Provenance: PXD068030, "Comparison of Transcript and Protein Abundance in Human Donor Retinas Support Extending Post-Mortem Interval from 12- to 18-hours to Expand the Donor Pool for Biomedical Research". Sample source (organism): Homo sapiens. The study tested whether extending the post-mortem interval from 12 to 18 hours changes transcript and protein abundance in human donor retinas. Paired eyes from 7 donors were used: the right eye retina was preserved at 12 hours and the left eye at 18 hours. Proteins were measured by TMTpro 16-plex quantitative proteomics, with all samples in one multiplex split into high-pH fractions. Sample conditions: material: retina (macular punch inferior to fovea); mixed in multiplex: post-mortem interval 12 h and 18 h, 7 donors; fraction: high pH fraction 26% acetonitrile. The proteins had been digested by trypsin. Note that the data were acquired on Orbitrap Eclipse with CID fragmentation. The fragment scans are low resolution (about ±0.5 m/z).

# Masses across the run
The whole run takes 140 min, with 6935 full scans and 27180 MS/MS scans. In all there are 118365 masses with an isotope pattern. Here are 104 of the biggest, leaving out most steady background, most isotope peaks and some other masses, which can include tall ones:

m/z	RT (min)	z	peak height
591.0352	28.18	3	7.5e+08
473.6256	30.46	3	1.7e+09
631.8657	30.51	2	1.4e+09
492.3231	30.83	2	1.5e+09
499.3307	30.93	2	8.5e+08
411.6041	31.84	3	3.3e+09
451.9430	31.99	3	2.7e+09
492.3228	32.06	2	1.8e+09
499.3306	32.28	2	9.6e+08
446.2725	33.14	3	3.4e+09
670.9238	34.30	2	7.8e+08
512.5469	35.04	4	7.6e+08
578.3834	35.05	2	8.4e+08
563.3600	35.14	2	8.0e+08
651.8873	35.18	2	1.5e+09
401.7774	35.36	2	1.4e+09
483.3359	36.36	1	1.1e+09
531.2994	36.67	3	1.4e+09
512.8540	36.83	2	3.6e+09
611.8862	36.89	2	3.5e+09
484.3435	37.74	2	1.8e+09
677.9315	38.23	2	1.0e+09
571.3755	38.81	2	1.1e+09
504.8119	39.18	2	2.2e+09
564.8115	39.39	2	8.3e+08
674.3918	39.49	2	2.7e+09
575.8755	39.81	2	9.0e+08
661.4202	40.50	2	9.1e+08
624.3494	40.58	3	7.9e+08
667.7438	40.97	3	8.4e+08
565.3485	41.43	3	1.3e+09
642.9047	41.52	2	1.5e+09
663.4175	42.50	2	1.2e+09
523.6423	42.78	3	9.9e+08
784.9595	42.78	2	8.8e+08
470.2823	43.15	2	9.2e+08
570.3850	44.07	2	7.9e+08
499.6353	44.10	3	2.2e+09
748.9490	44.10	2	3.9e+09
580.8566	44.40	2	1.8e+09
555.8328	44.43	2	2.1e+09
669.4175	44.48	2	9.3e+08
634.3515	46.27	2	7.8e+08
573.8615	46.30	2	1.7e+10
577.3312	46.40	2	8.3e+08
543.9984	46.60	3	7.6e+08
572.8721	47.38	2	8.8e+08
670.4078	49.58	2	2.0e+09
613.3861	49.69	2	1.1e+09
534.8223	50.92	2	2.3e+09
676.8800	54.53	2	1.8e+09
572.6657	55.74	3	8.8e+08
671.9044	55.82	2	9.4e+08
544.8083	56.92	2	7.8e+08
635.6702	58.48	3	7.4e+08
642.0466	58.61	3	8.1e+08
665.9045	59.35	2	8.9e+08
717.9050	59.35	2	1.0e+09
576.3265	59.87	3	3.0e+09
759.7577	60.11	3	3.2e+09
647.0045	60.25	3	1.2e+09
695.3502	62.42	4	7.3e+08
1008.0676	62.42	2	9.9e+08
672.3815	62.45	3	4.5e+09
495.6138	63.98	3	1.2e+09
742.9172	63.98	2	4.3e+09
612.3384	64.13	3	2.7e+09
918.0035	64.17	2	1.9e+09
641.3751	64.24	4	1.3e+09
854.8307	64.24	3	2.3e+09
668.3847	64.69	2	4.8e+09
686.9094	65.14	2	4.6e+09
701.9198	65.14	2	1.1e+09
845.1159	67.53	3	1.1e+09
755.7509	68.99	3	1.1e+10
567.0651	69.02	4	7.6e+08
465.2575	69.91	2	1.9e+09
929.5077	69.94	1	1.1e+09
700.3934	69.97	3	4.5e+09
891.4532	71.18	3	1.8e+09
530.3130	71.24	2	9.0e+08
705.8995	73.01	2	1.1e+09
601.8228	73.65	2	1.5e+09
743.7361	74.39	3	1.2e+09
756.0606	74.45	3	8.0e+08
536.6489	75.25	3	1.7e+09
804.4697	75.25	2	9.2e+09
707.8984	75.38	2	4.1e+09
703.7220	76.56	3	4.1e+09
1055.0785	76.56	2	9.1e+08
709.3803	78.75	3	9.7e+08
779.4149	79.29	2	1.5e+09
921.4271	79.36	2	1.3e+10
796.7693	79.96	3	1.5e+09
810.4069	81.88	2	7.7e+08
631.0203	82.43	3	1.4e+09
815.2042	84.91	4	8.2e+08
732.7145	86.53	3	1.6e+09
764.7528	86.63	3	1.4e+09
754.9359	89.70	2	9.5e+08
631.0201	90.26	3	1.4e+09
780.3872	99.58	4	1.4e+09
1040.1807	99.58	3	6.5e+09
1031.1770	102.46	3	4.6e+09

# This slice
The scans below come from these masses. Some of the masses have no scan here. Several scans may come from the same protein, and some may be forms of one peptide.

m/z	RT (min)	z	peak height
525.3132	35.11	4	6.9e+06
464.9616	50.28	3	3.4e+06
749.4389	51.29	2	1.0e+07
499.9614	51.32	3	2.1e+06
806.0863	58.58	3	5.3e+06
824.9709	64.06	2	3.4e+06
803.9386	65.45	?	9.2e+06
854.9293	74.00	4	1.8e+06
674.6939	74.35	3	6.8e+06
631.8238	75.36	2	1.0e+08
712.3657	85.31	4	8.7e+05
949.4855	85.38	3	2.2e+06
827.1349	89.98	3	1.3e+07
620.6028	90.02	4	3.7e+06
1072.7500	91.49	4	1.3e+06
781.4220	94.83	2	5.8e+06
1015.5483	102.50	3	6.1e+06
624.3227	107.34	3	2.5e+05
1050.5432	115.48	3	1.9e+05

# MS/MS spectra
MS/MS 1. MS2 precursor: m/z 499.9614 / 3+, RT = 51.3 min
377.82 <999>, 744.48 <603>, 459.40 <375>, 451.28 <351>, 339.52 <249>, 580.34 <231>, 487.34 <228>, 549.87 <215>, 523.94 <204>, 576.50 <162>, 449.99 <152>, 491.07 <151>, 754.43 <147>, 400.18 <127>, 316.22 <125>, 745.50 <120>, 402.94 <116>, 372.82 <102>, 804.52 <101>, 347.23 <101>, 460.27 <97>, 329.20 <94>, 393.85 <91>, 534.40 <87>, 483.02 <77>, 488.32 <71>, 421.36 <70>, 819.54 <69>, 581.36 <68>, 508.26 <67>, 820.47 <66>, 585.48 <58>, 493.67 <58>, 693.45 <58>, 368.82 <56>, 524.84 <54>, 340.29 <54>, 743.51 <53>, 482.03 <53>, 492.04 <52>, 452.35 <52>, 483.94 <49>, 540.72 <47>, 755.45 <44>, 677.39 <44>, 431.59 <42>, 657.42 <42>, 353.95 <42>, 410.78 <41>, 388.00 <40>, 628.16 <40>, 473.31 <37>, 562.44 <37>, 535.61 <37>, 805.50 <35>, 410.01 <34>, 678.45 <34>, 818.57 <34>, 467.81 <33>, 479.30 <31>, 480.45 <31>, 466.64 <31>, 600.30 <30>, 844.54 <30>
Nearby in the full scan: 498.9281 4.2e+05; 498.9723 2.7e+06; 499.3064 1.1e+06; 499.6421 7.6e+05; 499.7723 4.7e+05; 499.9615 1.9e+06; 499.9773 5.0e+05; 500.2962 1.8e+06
Rank 1: [+304.2071]-ASAPLPGLSAPGR
How sure: very strong, 99%
Peak annotations: 377.82 y8 2+ | 744.48 b5 | 487.34 y5 | 549.87 b9 2+ | 576.50 b10-H2O 2+ | 449.99 b7 2+ | 754.43 y8 | 400.18 y4 | 745.50 b5 iso1 | 329.20 y3 | 534.40 b3 | 488.32 y5 iso1 | 755.45 y8 iso1 | 657.42 y7 | 600.30 y6

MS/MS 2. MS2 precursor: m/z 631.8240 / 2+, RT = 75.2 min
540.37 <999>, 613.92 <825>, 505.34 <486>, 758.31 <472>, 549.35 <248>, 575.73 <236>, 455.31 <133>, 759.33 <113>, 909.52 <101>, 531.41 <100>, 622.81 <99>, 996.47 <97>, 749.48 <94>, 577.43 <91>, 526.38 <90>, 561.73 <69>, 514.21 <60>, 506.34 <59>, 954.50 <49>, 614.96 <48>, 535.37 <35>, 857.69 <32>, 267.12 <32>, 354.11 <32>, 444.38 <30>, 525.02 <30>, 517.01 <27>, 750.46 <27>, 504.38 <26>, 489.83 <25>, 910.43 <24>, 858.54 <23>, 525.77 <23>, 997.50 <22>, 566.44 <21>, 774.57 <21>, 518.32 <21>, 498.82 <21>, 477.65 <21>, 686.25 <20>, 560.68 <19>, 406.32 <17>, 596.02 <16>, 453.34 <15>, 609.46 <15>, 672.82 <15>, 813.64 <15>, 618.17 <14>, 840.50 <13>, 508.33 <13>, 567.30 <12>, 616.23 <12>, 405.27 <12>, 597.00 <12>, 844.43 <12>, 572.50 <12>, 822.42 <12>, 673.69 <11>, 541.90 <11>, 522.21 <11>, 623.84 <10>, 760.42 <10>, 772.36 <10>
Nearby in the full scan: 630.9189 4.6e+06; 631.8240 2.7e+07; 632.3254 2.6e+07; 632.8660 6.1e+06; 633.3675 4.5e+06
Rank 1: [+304.2071]-TVPFC[+57.0215]STF
How sure: very strong, 98%
Peak annotations: 505.34 b2 | 758.31 y6 | 759.33 y6 iso1 | 909.52 b5 | 622.81 prec-H2O 2+ | 996.47 b6 | 749.48 b4 | 514.21 y4 | 506.34 b2 iso1 | 267.12 y2 | 354.11 y3 | 750.46 b4 iso1 | 910.43 b5 iso1 | 997.50 b6 iso1

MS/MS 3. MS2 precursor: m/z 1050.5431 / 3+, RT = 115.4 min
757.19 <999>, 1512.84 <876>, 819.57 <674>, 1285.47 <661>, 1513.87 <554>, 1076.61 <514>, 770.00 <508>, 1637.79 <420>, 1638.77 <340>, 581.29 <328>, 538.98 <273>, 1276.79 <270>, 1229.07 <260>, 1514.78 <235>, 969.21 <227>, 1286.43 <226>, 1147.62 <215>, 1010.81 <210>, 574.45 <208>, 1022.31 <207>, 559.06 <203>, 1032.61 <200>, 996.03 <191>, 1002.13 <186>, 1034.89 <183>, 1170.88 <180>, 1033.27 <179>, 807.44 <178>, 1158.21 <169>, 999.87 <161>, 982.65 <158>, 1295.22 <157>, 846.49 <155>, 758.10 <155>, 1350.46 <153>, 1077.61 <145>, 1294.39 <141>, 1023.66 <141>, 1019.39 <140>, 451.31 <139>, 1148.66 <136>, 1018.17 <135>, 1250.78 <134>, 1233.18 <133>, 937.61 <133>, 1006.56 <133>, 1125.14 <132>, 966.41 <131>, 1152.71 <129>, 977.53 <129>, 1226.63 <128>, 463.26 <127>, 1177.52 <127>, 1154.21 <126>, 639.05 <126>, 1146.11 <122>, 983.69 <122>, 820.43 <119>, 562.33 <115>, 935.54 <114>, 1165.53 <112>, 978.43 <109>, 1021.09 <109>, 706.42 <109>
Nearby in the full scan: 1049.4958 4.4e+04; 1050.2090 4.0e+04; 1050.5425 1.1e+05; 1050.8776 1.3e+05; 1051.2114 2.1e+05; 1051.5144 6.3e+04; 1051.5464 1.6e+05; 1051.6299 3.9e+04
Rank 1: [+304.2071]-SNDPQMVAEN[+0.9840]FVPPLLDAVLIDYQR
How sure: moderate, 75%
Could also be: [+304.2071]-SN[+0.9840]DPQMVAENFVPPLLDAVLIDYQR (very weak, 5%)
Peak annotations, taking the likeliest candidate: 757.19 y13 2+ | 1512.84 y13 | 819.57 b12 2+ | 1285.47 b21 2+ | 1513.87 y13 iso1 | 1076.61 b7 | 770.00 b11 2+ | 1637.79 b12 | 1638.77 b12 iso1 | 581.29 y4 | 1147.62 b8 | 1002.13 y17 2+ | 807.44 y6 | 846.49 b5 | 1077.61 b7 iso1 | 1148.66 b8 iso1 | 937.61 y16 2+ | 1152.71 y20 2+ | 977.53 y8 or b6

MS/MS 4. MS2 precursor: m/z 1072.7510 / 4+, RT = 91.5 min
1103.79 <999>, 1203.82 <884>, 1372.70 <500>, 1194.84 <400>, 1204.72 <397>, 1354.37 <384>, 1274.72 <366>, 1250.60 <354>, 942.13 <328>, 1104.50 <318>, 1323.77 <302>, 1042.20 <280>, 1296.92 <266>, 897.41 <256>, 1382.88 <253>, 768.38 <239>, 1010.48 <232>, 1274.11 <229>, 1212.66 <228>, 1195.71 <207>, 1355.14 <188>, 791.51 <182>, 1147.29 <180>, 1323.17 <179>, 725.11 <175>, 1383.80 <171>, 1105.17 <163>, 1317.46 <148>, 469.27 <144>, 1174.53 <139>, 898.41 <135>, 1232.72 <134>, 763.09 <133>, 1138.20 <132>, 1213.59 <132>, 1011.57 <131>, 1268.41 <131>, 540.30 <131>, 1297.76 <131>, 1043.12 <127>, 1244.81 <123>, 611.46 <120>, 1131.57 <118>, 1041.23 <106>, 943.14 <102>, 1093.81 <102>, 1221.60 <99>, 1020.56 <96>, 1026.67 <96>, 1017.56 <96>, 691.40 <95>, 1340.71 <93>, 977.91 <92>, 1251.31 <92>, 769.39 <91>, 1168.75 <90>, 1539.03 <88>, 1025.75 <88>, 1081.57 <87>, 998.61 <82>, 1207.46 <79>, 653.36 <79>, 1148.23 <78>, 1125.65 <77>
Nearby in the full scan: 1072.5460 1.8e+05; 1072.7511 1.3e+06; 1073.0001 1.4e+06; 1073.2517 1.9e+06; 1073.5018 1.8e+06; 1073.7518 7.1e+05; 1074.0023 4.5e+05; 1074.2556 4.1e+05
Rank 1: [+304.2071]-MAAISESNINLC[+57.0215]GSHC[+57.0215]GVSIGEDGPSQMALEDLAM[+15.9949]FR
How sure: very strong, 99%
Peak annotations: 1103.79 b18 2+ | 1203.82 b20 2+ | 1194.84 b20-H2O 2+ | 1354.37 b23 2+ | 942.13 y17 2+ | 1042.20 y19 2+ | 1296.92 b22 2+ | 897.41 y7 | 1382.88 b24 2+ | 768.38 y6 | 1010.48 y8 | 1212.66 y10 | 791.51 y14 2+ | 1147.29 b19 2+ | 469.27 y3 | 898.41 y7 iso1 | 763.09 y13 2+ | 1138.20 b19-H2O 2+ | 1213.59 y10 iso1 | 1011.57 y8 iso1 | 540.30 y4 | 1221.60 b9 | 691.40 b4 | 1340.71 y11 or y25 2+ | 769.39 y6 iso1 | 1539.03 b27 2+ | 1025.75 b16 2+ | 1081.57 y9 | 998.61 y18 2+ | 653.36 y5

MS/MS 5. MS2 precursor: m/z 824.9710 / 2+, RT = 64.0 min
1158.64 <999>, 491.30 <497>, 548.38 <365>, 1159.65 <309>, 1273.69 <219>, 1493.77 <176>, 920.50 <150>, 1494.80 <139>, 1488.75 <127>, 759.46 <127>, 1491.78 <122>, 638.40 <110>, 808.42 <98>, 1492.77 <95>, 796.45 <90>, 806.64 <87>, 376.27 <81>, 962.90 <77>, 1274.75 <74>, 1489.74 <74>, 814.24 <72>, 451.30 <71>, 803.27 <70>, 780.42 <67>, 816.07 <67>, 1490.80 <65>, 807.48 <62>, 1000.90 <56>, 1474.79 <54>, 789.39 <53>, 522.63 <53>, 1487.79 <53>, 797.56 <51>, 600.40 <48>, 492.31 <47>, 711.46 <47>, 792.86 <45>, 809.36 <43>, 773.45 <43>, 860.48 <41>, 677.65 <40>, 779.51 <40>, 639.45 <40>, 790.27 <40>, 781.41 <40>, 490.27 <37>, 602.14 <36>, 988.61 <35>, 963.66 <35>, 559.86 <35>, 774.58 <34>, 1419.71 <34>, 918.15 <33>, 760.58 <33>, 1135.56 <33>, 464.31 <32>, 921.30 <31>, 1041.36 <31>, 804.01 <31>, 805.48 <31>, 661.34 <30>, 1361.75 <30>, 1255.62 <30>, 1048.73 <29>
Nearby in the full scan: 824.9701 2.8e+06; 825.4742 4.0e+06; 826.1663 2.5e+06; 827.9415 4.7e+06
Rank 1: [+304.2071]-AN[+0.9840]GLQSC[+57.0215]VIIIR
How sure: very strong, 98%
Peak annotations: 1158.64 y10 | 491.30 b2 | 548.38 b3 | 1159.65 y10 iso1 | 1273.69 y11 | 376.27 b1 | 1274.75 y11 iso1 | 816.07 prec-H2O 2+ | 1474.79 b11 | 789.39 b5 | 492.31 b2 iso1 | 773.45 y6 | 860.48 y7 | 988.61 y8 | 1135.56 b8 | 661.34 b4 | 1361.75 b10 | 1255.62 y11-H2O

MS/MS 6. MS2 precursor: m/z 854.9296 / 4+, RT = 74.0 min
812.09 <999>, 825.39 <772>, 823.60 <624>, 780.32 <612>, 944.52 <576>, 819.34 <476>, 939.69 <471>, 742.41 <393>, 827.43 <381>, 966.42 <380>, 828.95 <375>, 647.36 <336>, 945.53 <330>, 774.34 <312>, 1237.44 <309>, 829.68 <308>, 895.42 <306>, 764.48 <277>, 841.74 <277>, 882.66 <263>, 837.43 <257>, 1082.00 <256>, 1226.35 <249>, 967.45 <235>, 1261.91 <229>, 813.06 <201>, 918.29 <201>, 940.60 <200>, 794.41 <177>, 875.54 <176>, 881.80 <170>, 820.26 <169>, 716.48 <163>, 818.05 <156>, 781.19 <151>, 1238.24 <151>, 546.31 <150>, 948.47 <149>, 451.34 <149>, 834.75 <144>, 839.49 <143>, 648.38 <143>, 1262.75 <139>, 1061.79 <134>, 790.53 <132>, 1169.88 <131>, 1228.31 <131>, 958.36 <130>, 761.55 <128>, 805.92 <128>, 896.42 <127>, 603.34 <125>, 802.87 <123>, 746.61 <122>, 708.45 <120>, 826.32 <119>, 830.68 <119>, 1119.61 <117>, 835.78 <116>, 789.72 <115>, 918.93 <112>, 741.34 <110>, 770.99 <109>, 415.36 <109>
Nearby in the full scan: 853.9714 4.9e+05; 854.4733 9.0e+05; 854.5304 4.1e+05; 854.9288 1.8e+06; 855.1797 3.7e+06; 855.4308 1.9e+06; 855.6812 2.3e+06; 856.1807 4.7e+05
Rank 1: [+304.2071]-GSPGLLDPC[+57.0215]EK[+304.2071]DPFDTLATM[+15.9949]TDQQR
How sure: very strong, 99%
Peak annotations: 825.39 y18 3+ | 944.52 b7 | 939.69 b12 2+ | 966.42 y8 | 647.36 y5 | 945.53 b7 iso1 | 1237.44 y18 2+ | 829.68 b6 | 895.42 y7 | 1226.35 b17 2+ | 967.45 y8 iso1 | 1261.91 b18 2+ | 794.41 y6 | 716.48 b5 | 546.31 y4 or b3 | 948.47 y8-H2O | 648.38 y5 iso1 | 1061.79 b14 2+ | 1169.88 b16 2+ | 896.42 y7 iso1 | 603.34 b4 | 830.68 b6 iso1

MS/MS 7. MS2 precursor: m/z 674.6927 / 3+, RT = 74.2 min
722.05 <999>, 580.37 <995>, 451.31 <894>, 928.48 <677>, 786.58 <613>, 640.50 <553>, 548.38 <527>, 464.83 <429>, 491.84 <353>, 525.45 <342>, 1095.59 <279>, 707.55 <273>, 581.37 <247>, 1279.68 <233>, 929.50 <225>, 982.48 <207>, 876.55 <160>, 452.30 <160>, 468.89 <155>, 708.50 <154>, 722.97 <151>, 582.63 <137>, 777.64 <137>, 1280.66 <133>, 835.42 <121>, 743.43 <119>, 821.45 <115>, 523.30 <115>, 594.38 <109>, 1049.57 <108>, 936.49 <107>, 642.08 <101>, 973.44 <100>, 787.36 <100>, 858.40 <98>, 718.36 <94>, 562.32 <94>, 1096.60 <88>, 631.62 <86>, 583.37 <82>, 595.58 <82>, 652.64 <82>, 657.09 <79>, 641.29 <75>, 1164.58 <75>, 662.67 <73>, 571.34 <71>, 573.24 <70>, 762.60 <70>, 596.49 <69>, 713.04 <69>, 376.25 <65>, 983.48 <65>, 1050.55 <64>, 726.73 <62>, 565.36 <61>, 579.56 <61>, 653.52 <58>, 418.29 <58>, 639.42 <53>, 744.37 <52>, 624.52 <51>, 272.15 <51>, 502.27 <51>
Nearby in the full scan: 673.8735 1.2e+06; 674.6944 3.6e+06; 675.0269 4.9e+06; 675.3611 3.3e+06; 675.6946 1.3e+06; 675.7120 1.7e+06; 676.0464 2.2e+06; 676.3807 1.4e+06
Rank 1: [+304.2071]-AFALNDLDDYEK[+304.2071]
How sure: very strong, 99%
Peak annotations: 722.05 b10 2+ | 580.37 y2 | 451.31 y1 | 786.58 b11 2+ | 640.50 b9 2+ | 525.45 b7 2+ | 707.55 b4 | 581.37 y2 iso1 | 1279.68 b9 | 452.30 y1 iso1 | 468.89 b6 2+ | 708.50 b4 iso1 | 582.63 b8 2+ | 777.64 b11-H2O 2+ | 1280.66 b9 iso1 | 743.43 y3 | 821.45 b5 | 523.30 b2 | 594.38 b3 | 1049.57 b7 | 936.49 b6 | 973.44 y5 | 858.40 y4 | 562.32 y2-H2O | 631.62 b9-H2O 2+ | 1164.58 b8 | 713.04 b10-H2O 2+ | 376.25 b1 | 1050.55 b7 iso1 | 744.37 y3 iso1

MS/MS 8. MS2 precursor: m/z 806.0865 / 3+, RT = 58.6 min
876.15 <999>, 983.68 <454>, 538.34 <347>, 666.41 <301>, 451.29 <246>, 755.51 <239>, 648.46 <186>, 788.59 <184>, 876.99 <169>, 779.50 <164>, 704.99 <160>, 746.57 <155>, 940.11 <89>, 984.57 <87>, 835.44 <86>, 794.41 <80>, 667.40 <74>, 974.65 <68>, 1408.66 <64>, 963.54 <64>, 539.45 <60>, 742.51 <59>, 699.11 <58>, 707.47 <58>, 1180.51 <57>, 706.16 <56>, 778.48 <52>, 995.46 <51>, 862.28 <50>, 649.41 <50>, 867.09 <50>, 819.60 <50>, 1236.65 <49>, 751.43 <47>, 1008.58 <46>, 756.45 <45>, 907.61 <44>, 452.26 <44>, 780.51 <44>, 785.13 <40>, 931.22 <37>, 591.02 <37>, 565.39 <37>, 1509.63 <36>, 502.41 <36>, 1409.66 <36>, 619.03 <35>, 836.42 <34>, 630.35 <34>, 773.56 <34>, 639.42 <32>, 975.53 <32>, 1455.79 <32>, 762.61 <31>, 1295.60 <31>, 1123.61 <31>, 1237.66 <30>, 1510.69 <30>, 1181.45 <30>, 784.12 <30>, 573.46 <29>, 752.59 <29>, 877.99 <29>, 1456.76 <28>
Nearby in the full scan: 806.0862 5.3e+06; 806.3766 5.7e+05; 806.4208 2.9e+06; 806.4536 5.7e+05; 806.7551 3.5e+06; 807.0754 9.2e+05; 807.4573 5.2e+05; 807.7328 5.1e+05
Rank 1: [+304.2071]-GLC[+57.0215]AEC[+57.0215]GQDLTQLQSK[+304.2071]
How sure: very strong, 99%
Peak annotations: 876.15 b13 2+ | 983.68 b15 2+ | 538.34 y2 | 666.41 y3 | 451.29 y1 | 755.51 b11 2+ | 648.46 b9 2+ | 779.50 y4 | 704.99 b10 2+ | 746.57 b11-H2O 2+ | 940.11 b14 2+ | 835.44 b5 | 667.40 y3 iso1 | 1408.66 b10 | 539.45 y2 iso1 | 1180.51 b8 | 995.46 b6 | 1236.65 y8 | 1008.58 y6 | 907.61 y5 | 452.26 y1 iso1 | 780.51 y4 iso1 | 1509.63 b11 | 1409.66 b10 iso1 | 619.03 y8 2+ | 836.42 b5 iso1 | 1295.60 b9 | 1237.66 y8 iso1 | 1510.69 b11 iso1 | 1181.45 b8 iso1

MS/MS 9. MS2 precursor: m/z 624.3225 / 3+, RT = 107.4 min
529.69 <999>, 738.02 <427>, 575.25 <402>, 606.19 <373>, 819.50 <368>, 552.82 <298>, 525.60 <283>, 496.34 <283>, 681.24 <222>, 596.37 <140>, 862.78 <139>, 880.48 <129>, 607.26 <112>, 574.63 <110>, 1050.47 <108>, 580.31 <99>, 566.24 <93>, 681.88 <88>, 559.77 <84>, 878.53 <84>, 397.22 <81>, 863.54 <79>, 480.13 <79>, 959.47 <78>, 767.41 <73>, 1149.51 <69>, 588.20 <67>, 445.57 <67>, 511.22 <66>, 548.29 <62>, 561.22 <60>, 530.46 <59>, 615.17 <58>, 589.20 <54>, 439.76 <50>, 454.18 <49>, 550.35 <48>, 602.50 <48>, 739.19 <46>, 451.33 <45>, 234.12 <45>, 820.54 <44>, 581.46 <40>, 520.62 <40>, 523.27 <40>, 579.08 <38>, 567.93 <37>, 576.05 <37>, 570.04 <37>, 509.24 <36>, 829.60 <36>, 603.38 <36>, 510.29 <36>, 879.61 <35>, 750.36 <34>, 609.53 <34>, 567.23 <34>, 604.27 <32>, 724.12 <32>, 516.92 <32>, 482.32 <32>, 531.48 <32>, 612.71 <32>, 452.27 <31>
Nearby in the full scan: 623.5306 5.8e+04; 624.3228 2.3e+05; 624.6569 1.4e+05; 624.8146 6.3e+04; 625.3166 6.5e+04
Rank 1: [+304.2071]-NMAEQIIQEIYSQ
How sure: strong, 90%
Peak annotations: 738.02 b10 2+ | 819.50 b11 2+ | 552.82 b7 2+ | 496.34 b6 2+ | 681.24 b9 2+ | 862.78 b12 2+ | 880.48 y7 | 878.53 b5 | 397.22 y3 | 767.41 y6 | 550.35 b2 | 234.12 y2 | 879.61 b5 iso1

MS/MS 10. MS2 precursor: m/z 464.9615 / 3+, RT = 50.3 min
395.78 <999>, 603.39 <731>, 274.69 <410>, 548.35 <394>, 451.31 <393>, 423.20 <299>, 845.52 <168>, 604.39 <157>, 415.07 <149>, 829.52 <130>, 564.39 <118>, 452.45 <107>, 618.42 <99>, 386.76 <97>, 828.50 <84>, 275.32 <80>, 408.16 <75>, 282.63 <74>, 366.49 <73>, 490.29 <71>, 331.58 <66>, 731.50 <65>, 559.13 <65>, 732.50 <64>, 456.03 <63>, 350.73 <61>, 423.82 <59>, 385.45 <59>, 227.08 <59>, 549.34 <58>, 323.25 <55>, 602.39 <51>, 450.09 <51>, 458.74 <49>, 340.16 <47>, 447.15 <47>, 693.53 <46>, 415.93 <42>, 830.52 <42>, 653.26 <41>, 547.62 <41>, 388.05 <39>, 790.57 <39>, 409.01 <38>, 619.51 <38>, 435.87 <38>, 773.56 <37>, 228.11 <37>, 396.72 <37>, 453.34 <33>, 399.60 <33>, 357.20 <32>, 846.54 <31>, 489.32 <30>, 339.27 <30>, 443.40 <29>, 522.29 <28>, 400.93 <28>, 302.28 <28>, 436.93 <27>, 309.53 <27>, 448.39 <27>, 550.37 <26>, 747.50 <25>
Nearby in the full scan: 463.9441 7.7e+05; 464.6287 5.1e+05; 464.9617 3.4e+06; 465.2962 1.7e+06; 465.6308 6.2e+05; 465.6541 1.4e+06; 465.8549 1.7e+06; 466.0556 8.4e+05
Rank 1: [+304.2071]-IAENLPK[+304.2071]
How sure: moderate, 75%
Peak annotations: 274.69 y2 2+ | 548.35 y2 | 451.31 y1 | 423.20 b5 2+ | 845.52 b5 | 452.45 y1 iso1 | 618.42 b3 | 828.50 b5-NH3 | 549.34 y2 iso1 | 619.51 b3 iso1 | 846.54 b5 iso1 | 489.32 b2

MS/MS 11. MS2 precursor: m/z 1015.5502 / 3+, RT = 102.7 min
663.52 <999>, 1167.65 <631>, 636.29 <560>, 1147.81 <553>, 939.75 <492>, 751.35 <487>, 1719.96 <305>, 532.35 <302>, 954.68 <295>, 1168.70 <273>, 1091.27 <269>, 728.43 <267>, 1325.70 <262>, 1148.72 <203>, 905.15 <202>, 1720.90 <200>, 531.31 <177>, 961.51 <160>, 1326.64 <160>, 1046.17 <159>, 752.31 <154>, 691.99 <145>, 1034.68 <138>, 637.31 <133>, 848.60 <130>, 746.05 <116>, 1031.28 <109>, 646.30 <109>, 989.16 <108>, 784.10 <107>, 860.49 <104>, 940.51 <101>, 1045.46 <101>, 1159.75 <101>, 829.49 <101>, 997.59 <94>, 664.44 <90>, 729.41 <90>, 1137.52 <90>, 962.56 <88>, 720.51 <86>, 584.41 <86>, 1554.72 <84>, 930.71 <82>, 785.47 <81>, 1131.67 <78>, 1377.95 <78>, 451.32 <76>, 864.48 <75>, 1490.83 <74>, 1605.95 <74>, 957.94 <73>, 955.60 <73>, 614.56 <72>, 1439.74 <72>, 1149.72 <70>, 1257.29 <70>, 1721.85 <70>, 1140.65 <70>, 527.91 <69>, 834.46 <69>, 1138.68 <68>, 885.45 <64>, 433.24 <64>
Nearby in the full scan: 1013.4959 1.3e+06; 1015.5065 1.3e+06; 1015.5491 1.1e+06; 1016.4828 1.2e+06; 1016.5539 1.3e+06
Rank 1: [+304.2071]-QVPVGPDGLPLLDGGPPLGPFADGALDR
How sure: very strong, 99%
Peak annotations: 663.52 y13 2+ | 1167.65 b9 | 939.75 y19 2+ | 1719.96 b15 | 532.35 b2 | 1168.70 b9 iso1 | 1091.27 b20 2+ | 728.43 b4 | 1325.70 y13 | 1720.90 b15 iso1 | 531.31 y5 | 961.51 y9 | 1326.64 y13 iso1 | 691.99 y14 2+ | 746.05 b12 2+ | 646.30 y6 | 860.49 b15 2+ | 997.59 b7 | 729.41 b4 iso1 | 962.56 y9 iso1 | 720.51 y15 2+ | 584.41 b9 2+ | 1554.72 y16 | 930.71 y19-H2O 2+ | 785.47 b5 | 1131.67 y11 | 1377.95 b11 | 864.48 y8 | 1490.83 b12 | 1605.95 b13 | 1439.74 y15 | 1257.29 y26 2+ | 527.91 b8 2+ | 834.46 y17 2+ | 433.24 b1

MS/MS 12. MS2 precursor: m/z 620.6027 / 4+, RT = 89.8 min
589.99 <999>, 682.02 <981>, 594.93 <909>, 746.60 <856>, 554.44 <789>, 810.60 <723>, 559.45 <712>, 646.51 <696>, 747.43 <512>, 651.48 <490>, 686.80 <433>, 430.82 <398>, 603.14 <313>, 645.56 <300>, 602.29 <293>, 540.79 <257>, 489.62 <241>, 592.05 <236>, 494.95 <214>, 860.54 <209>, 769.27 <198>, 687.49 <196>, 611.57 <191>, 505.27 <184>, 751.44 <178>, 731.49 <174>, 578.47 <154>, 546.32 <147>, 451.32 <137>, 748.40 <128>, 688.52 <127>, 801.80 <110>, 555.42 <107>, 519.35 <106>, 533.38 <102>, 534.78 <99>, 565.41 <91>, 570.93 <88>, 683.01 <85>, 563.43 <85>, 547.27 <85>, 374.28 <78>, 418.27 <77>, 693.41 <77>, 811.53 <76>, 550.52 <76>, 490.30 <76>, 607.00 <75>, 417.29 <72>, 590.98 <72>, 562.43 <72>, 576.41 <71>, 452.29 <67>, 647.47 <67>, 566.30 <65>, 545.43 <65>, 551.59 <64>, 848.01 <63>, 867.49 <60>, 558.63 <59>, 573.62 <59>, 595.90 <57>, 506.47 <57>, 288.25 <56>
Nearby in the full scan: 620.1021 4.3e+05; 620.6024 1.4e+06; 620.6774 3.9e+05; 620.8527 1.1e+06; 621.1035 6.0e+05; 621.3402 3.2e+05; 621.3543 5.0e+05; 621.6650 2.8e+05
Rank 1: [+304.2071]-ALEELQEALAEK[+304.2071]EELR
How sure: very strong, 99%
Peak annotations: 589.99 y7 2+ | 682.02 y9 2+ | 594.93 b8 2+ | 746.60 y10 2+ | 554.44 y6 2+ | 810.60 y11 2+ | 646.51 y8 2+ | 651.48 b9 2+ | 686.80 b10 2+ | 540.79 y11 3+ | 860.54 b5 | 751.44 b11 2+ | 578.47 y12 3+ | 546.32 y4 | 417.29 y3 | 288.25 y2

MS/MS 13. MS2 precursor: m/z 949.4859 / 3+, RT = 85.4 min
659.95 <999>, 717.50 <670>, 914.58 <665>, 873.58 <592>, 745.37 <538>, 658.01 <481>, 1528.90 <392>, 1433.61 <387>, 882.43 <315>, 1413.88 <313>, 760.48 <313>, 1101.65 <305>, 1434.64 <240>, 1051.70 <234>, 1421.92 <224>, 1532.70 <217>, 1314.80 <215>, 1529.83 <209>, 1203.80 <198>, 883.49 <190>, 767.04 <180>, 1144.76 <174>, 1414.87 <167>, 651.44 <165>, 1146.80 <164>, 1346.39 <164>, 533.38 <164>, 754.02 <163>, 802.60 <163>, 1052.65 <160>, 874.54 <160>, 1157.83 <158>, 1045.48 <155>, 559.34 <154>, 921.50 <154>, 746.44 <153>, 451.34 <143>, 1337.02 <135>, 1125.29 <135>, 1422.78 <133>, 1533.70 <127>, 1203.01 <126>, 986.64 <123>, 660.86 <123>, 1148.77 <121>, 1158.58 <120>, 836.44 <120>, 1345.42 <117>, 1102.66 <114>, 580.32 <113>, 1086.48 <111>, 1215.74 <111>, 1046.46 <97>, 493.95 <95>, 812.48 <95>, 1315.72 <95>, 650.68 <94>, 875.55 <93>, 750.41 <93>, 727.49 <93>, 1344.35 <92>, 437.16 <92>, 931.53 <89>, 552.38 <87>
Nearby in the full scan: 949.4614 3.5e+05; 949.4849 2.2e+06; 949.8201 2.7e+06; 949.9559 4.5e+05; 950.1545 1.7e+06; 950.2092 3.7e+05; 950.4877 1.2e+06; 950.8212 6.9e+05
Rank 1: [+304.2071]-LDINLLDNVVN[+0.9840]C[+57.0215]LYHGEGAQQR
How sure: very strong, 99%
Peak annotations: 659.95 y11 2+ | 717.50 y12 2+ | 873.58 b5 or y15 2+ | 745.37 y7 | 1528.90 b11 | 1433.61 y12 | 882.43 y8 | 1413.88 b10 | 760.48 b4 | 1101.65 b7 | 1434.64 y12 iso1 | 1051.70 b15 2+ | 1532.70 y13 | 1314.80 b9 | 1529.83 b11 iso1 | 883.49 y8 iso1 | 767.04 y13 2+ | 1144.76 b17 2+ | 1414.87 b10 iso1 | 533.38 b2 | 1157.83 y20 2+ | 1045.48 y9 | 559.34 y5 | 746.44 y7 iso1 | 1337.02 b21 2+ | 1533.70 y13 iso1 | 986.64 b6 | 1148.77 y20-H2O 2+ | 1158.58 y10 | 1102.66 b7 iso1 | 1215.74 b8 | 1046.46 y9 iso1 | 1315.72 b9 iso1

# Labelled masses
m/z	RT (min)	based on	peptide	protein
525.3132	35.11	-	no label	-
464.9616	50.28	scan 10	[+304.2071]-IAENLPK[+304.2071] (uncertain)	ZFR, if the peptide is right
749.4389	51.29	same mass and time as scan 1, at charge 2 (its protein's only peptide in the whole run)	[+304.2071]-ASAPLPGLSAPGR	HSPB6 (rests on one peptide)
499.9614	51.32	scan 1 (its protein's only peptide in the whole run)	[+304.2071]-ASAPLPGLSAPGR	HSPB6 (rests on one peptide)
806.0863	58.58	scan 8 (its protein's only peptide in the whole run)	[+304.2071]-GLC[+57.0215]AEC[+57.0215]GQDLTQLQSK[+304.2071]	CTDP1 (rests on one peptide)
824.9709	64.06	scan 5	[+304.2071]-AN[+0.9840]GLQSC[+57.0215]VIIIR	ZFR
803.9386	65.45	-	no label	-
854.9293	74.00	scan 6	[+304.2071]-GSPGLLDPC[+57.0215]EK[+304.2071]DPFDTLATM[+15.9949]TDQQR	ZFR
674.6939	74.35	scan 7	[+304.2071]-AFALNDLDDYEK[+304.2071]	TTLL12
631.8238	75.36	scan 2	[+304.2071]-TVPFC[+57.0215]STF	TKT
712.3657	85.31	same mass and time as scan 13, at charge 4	[+304.2071]-LDINLLDNVVN[+0.9840]C[+57.0215]LYHGEGAQQR	XPO1
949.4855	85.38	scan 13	[+304.2071]-LDINLLDNVVN[+0.9840]C[+57.0215]LYHGEGAQQR	XPO1
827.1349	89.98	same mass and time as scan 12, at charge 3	[+304.2071]-ALEELQEALAEK[+304.2071]EELR	HOOK1
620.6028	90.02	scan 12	[+304.2071]-ALEELQEALAEK[+304.2071]EELR	HOOK1
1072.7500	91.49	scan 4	[+304.2071]-MAAISESNINLC[+57.0215]GSHC[+57.0215]GVSIGEDGPSQMALEDLAM[+15.9949]FR	TKT
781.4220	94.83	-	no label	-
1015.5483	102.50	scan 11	[+304.2071]-QVPVGPDGLPLLDGGPPLGPFADGALDR	ARVCF
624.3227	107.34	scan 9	[+304.2071]-NMAEQIIQEIYSQ	TKT
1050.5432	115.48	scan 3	[+304.2071]-SNDPQMVAEN[+0.9840]FVPPLLDAVLIDYQR (uncertain)	XPO1, if the peptide is right

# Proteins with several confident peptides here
- Scans 2, 4 and 9: 3 peptides of Transketolase (TKT, P29401). These scans cover residues 265-277, 382-389 and 402-438 of its 623 residues.
- Scans 5 and 6: 2 peptides of Zinc finger RNA-binding protein (ZFR, Q96KR1). These scans cover residues 916-927 and 983-1007 of its 1074 residues. Scan 10 may belong here too.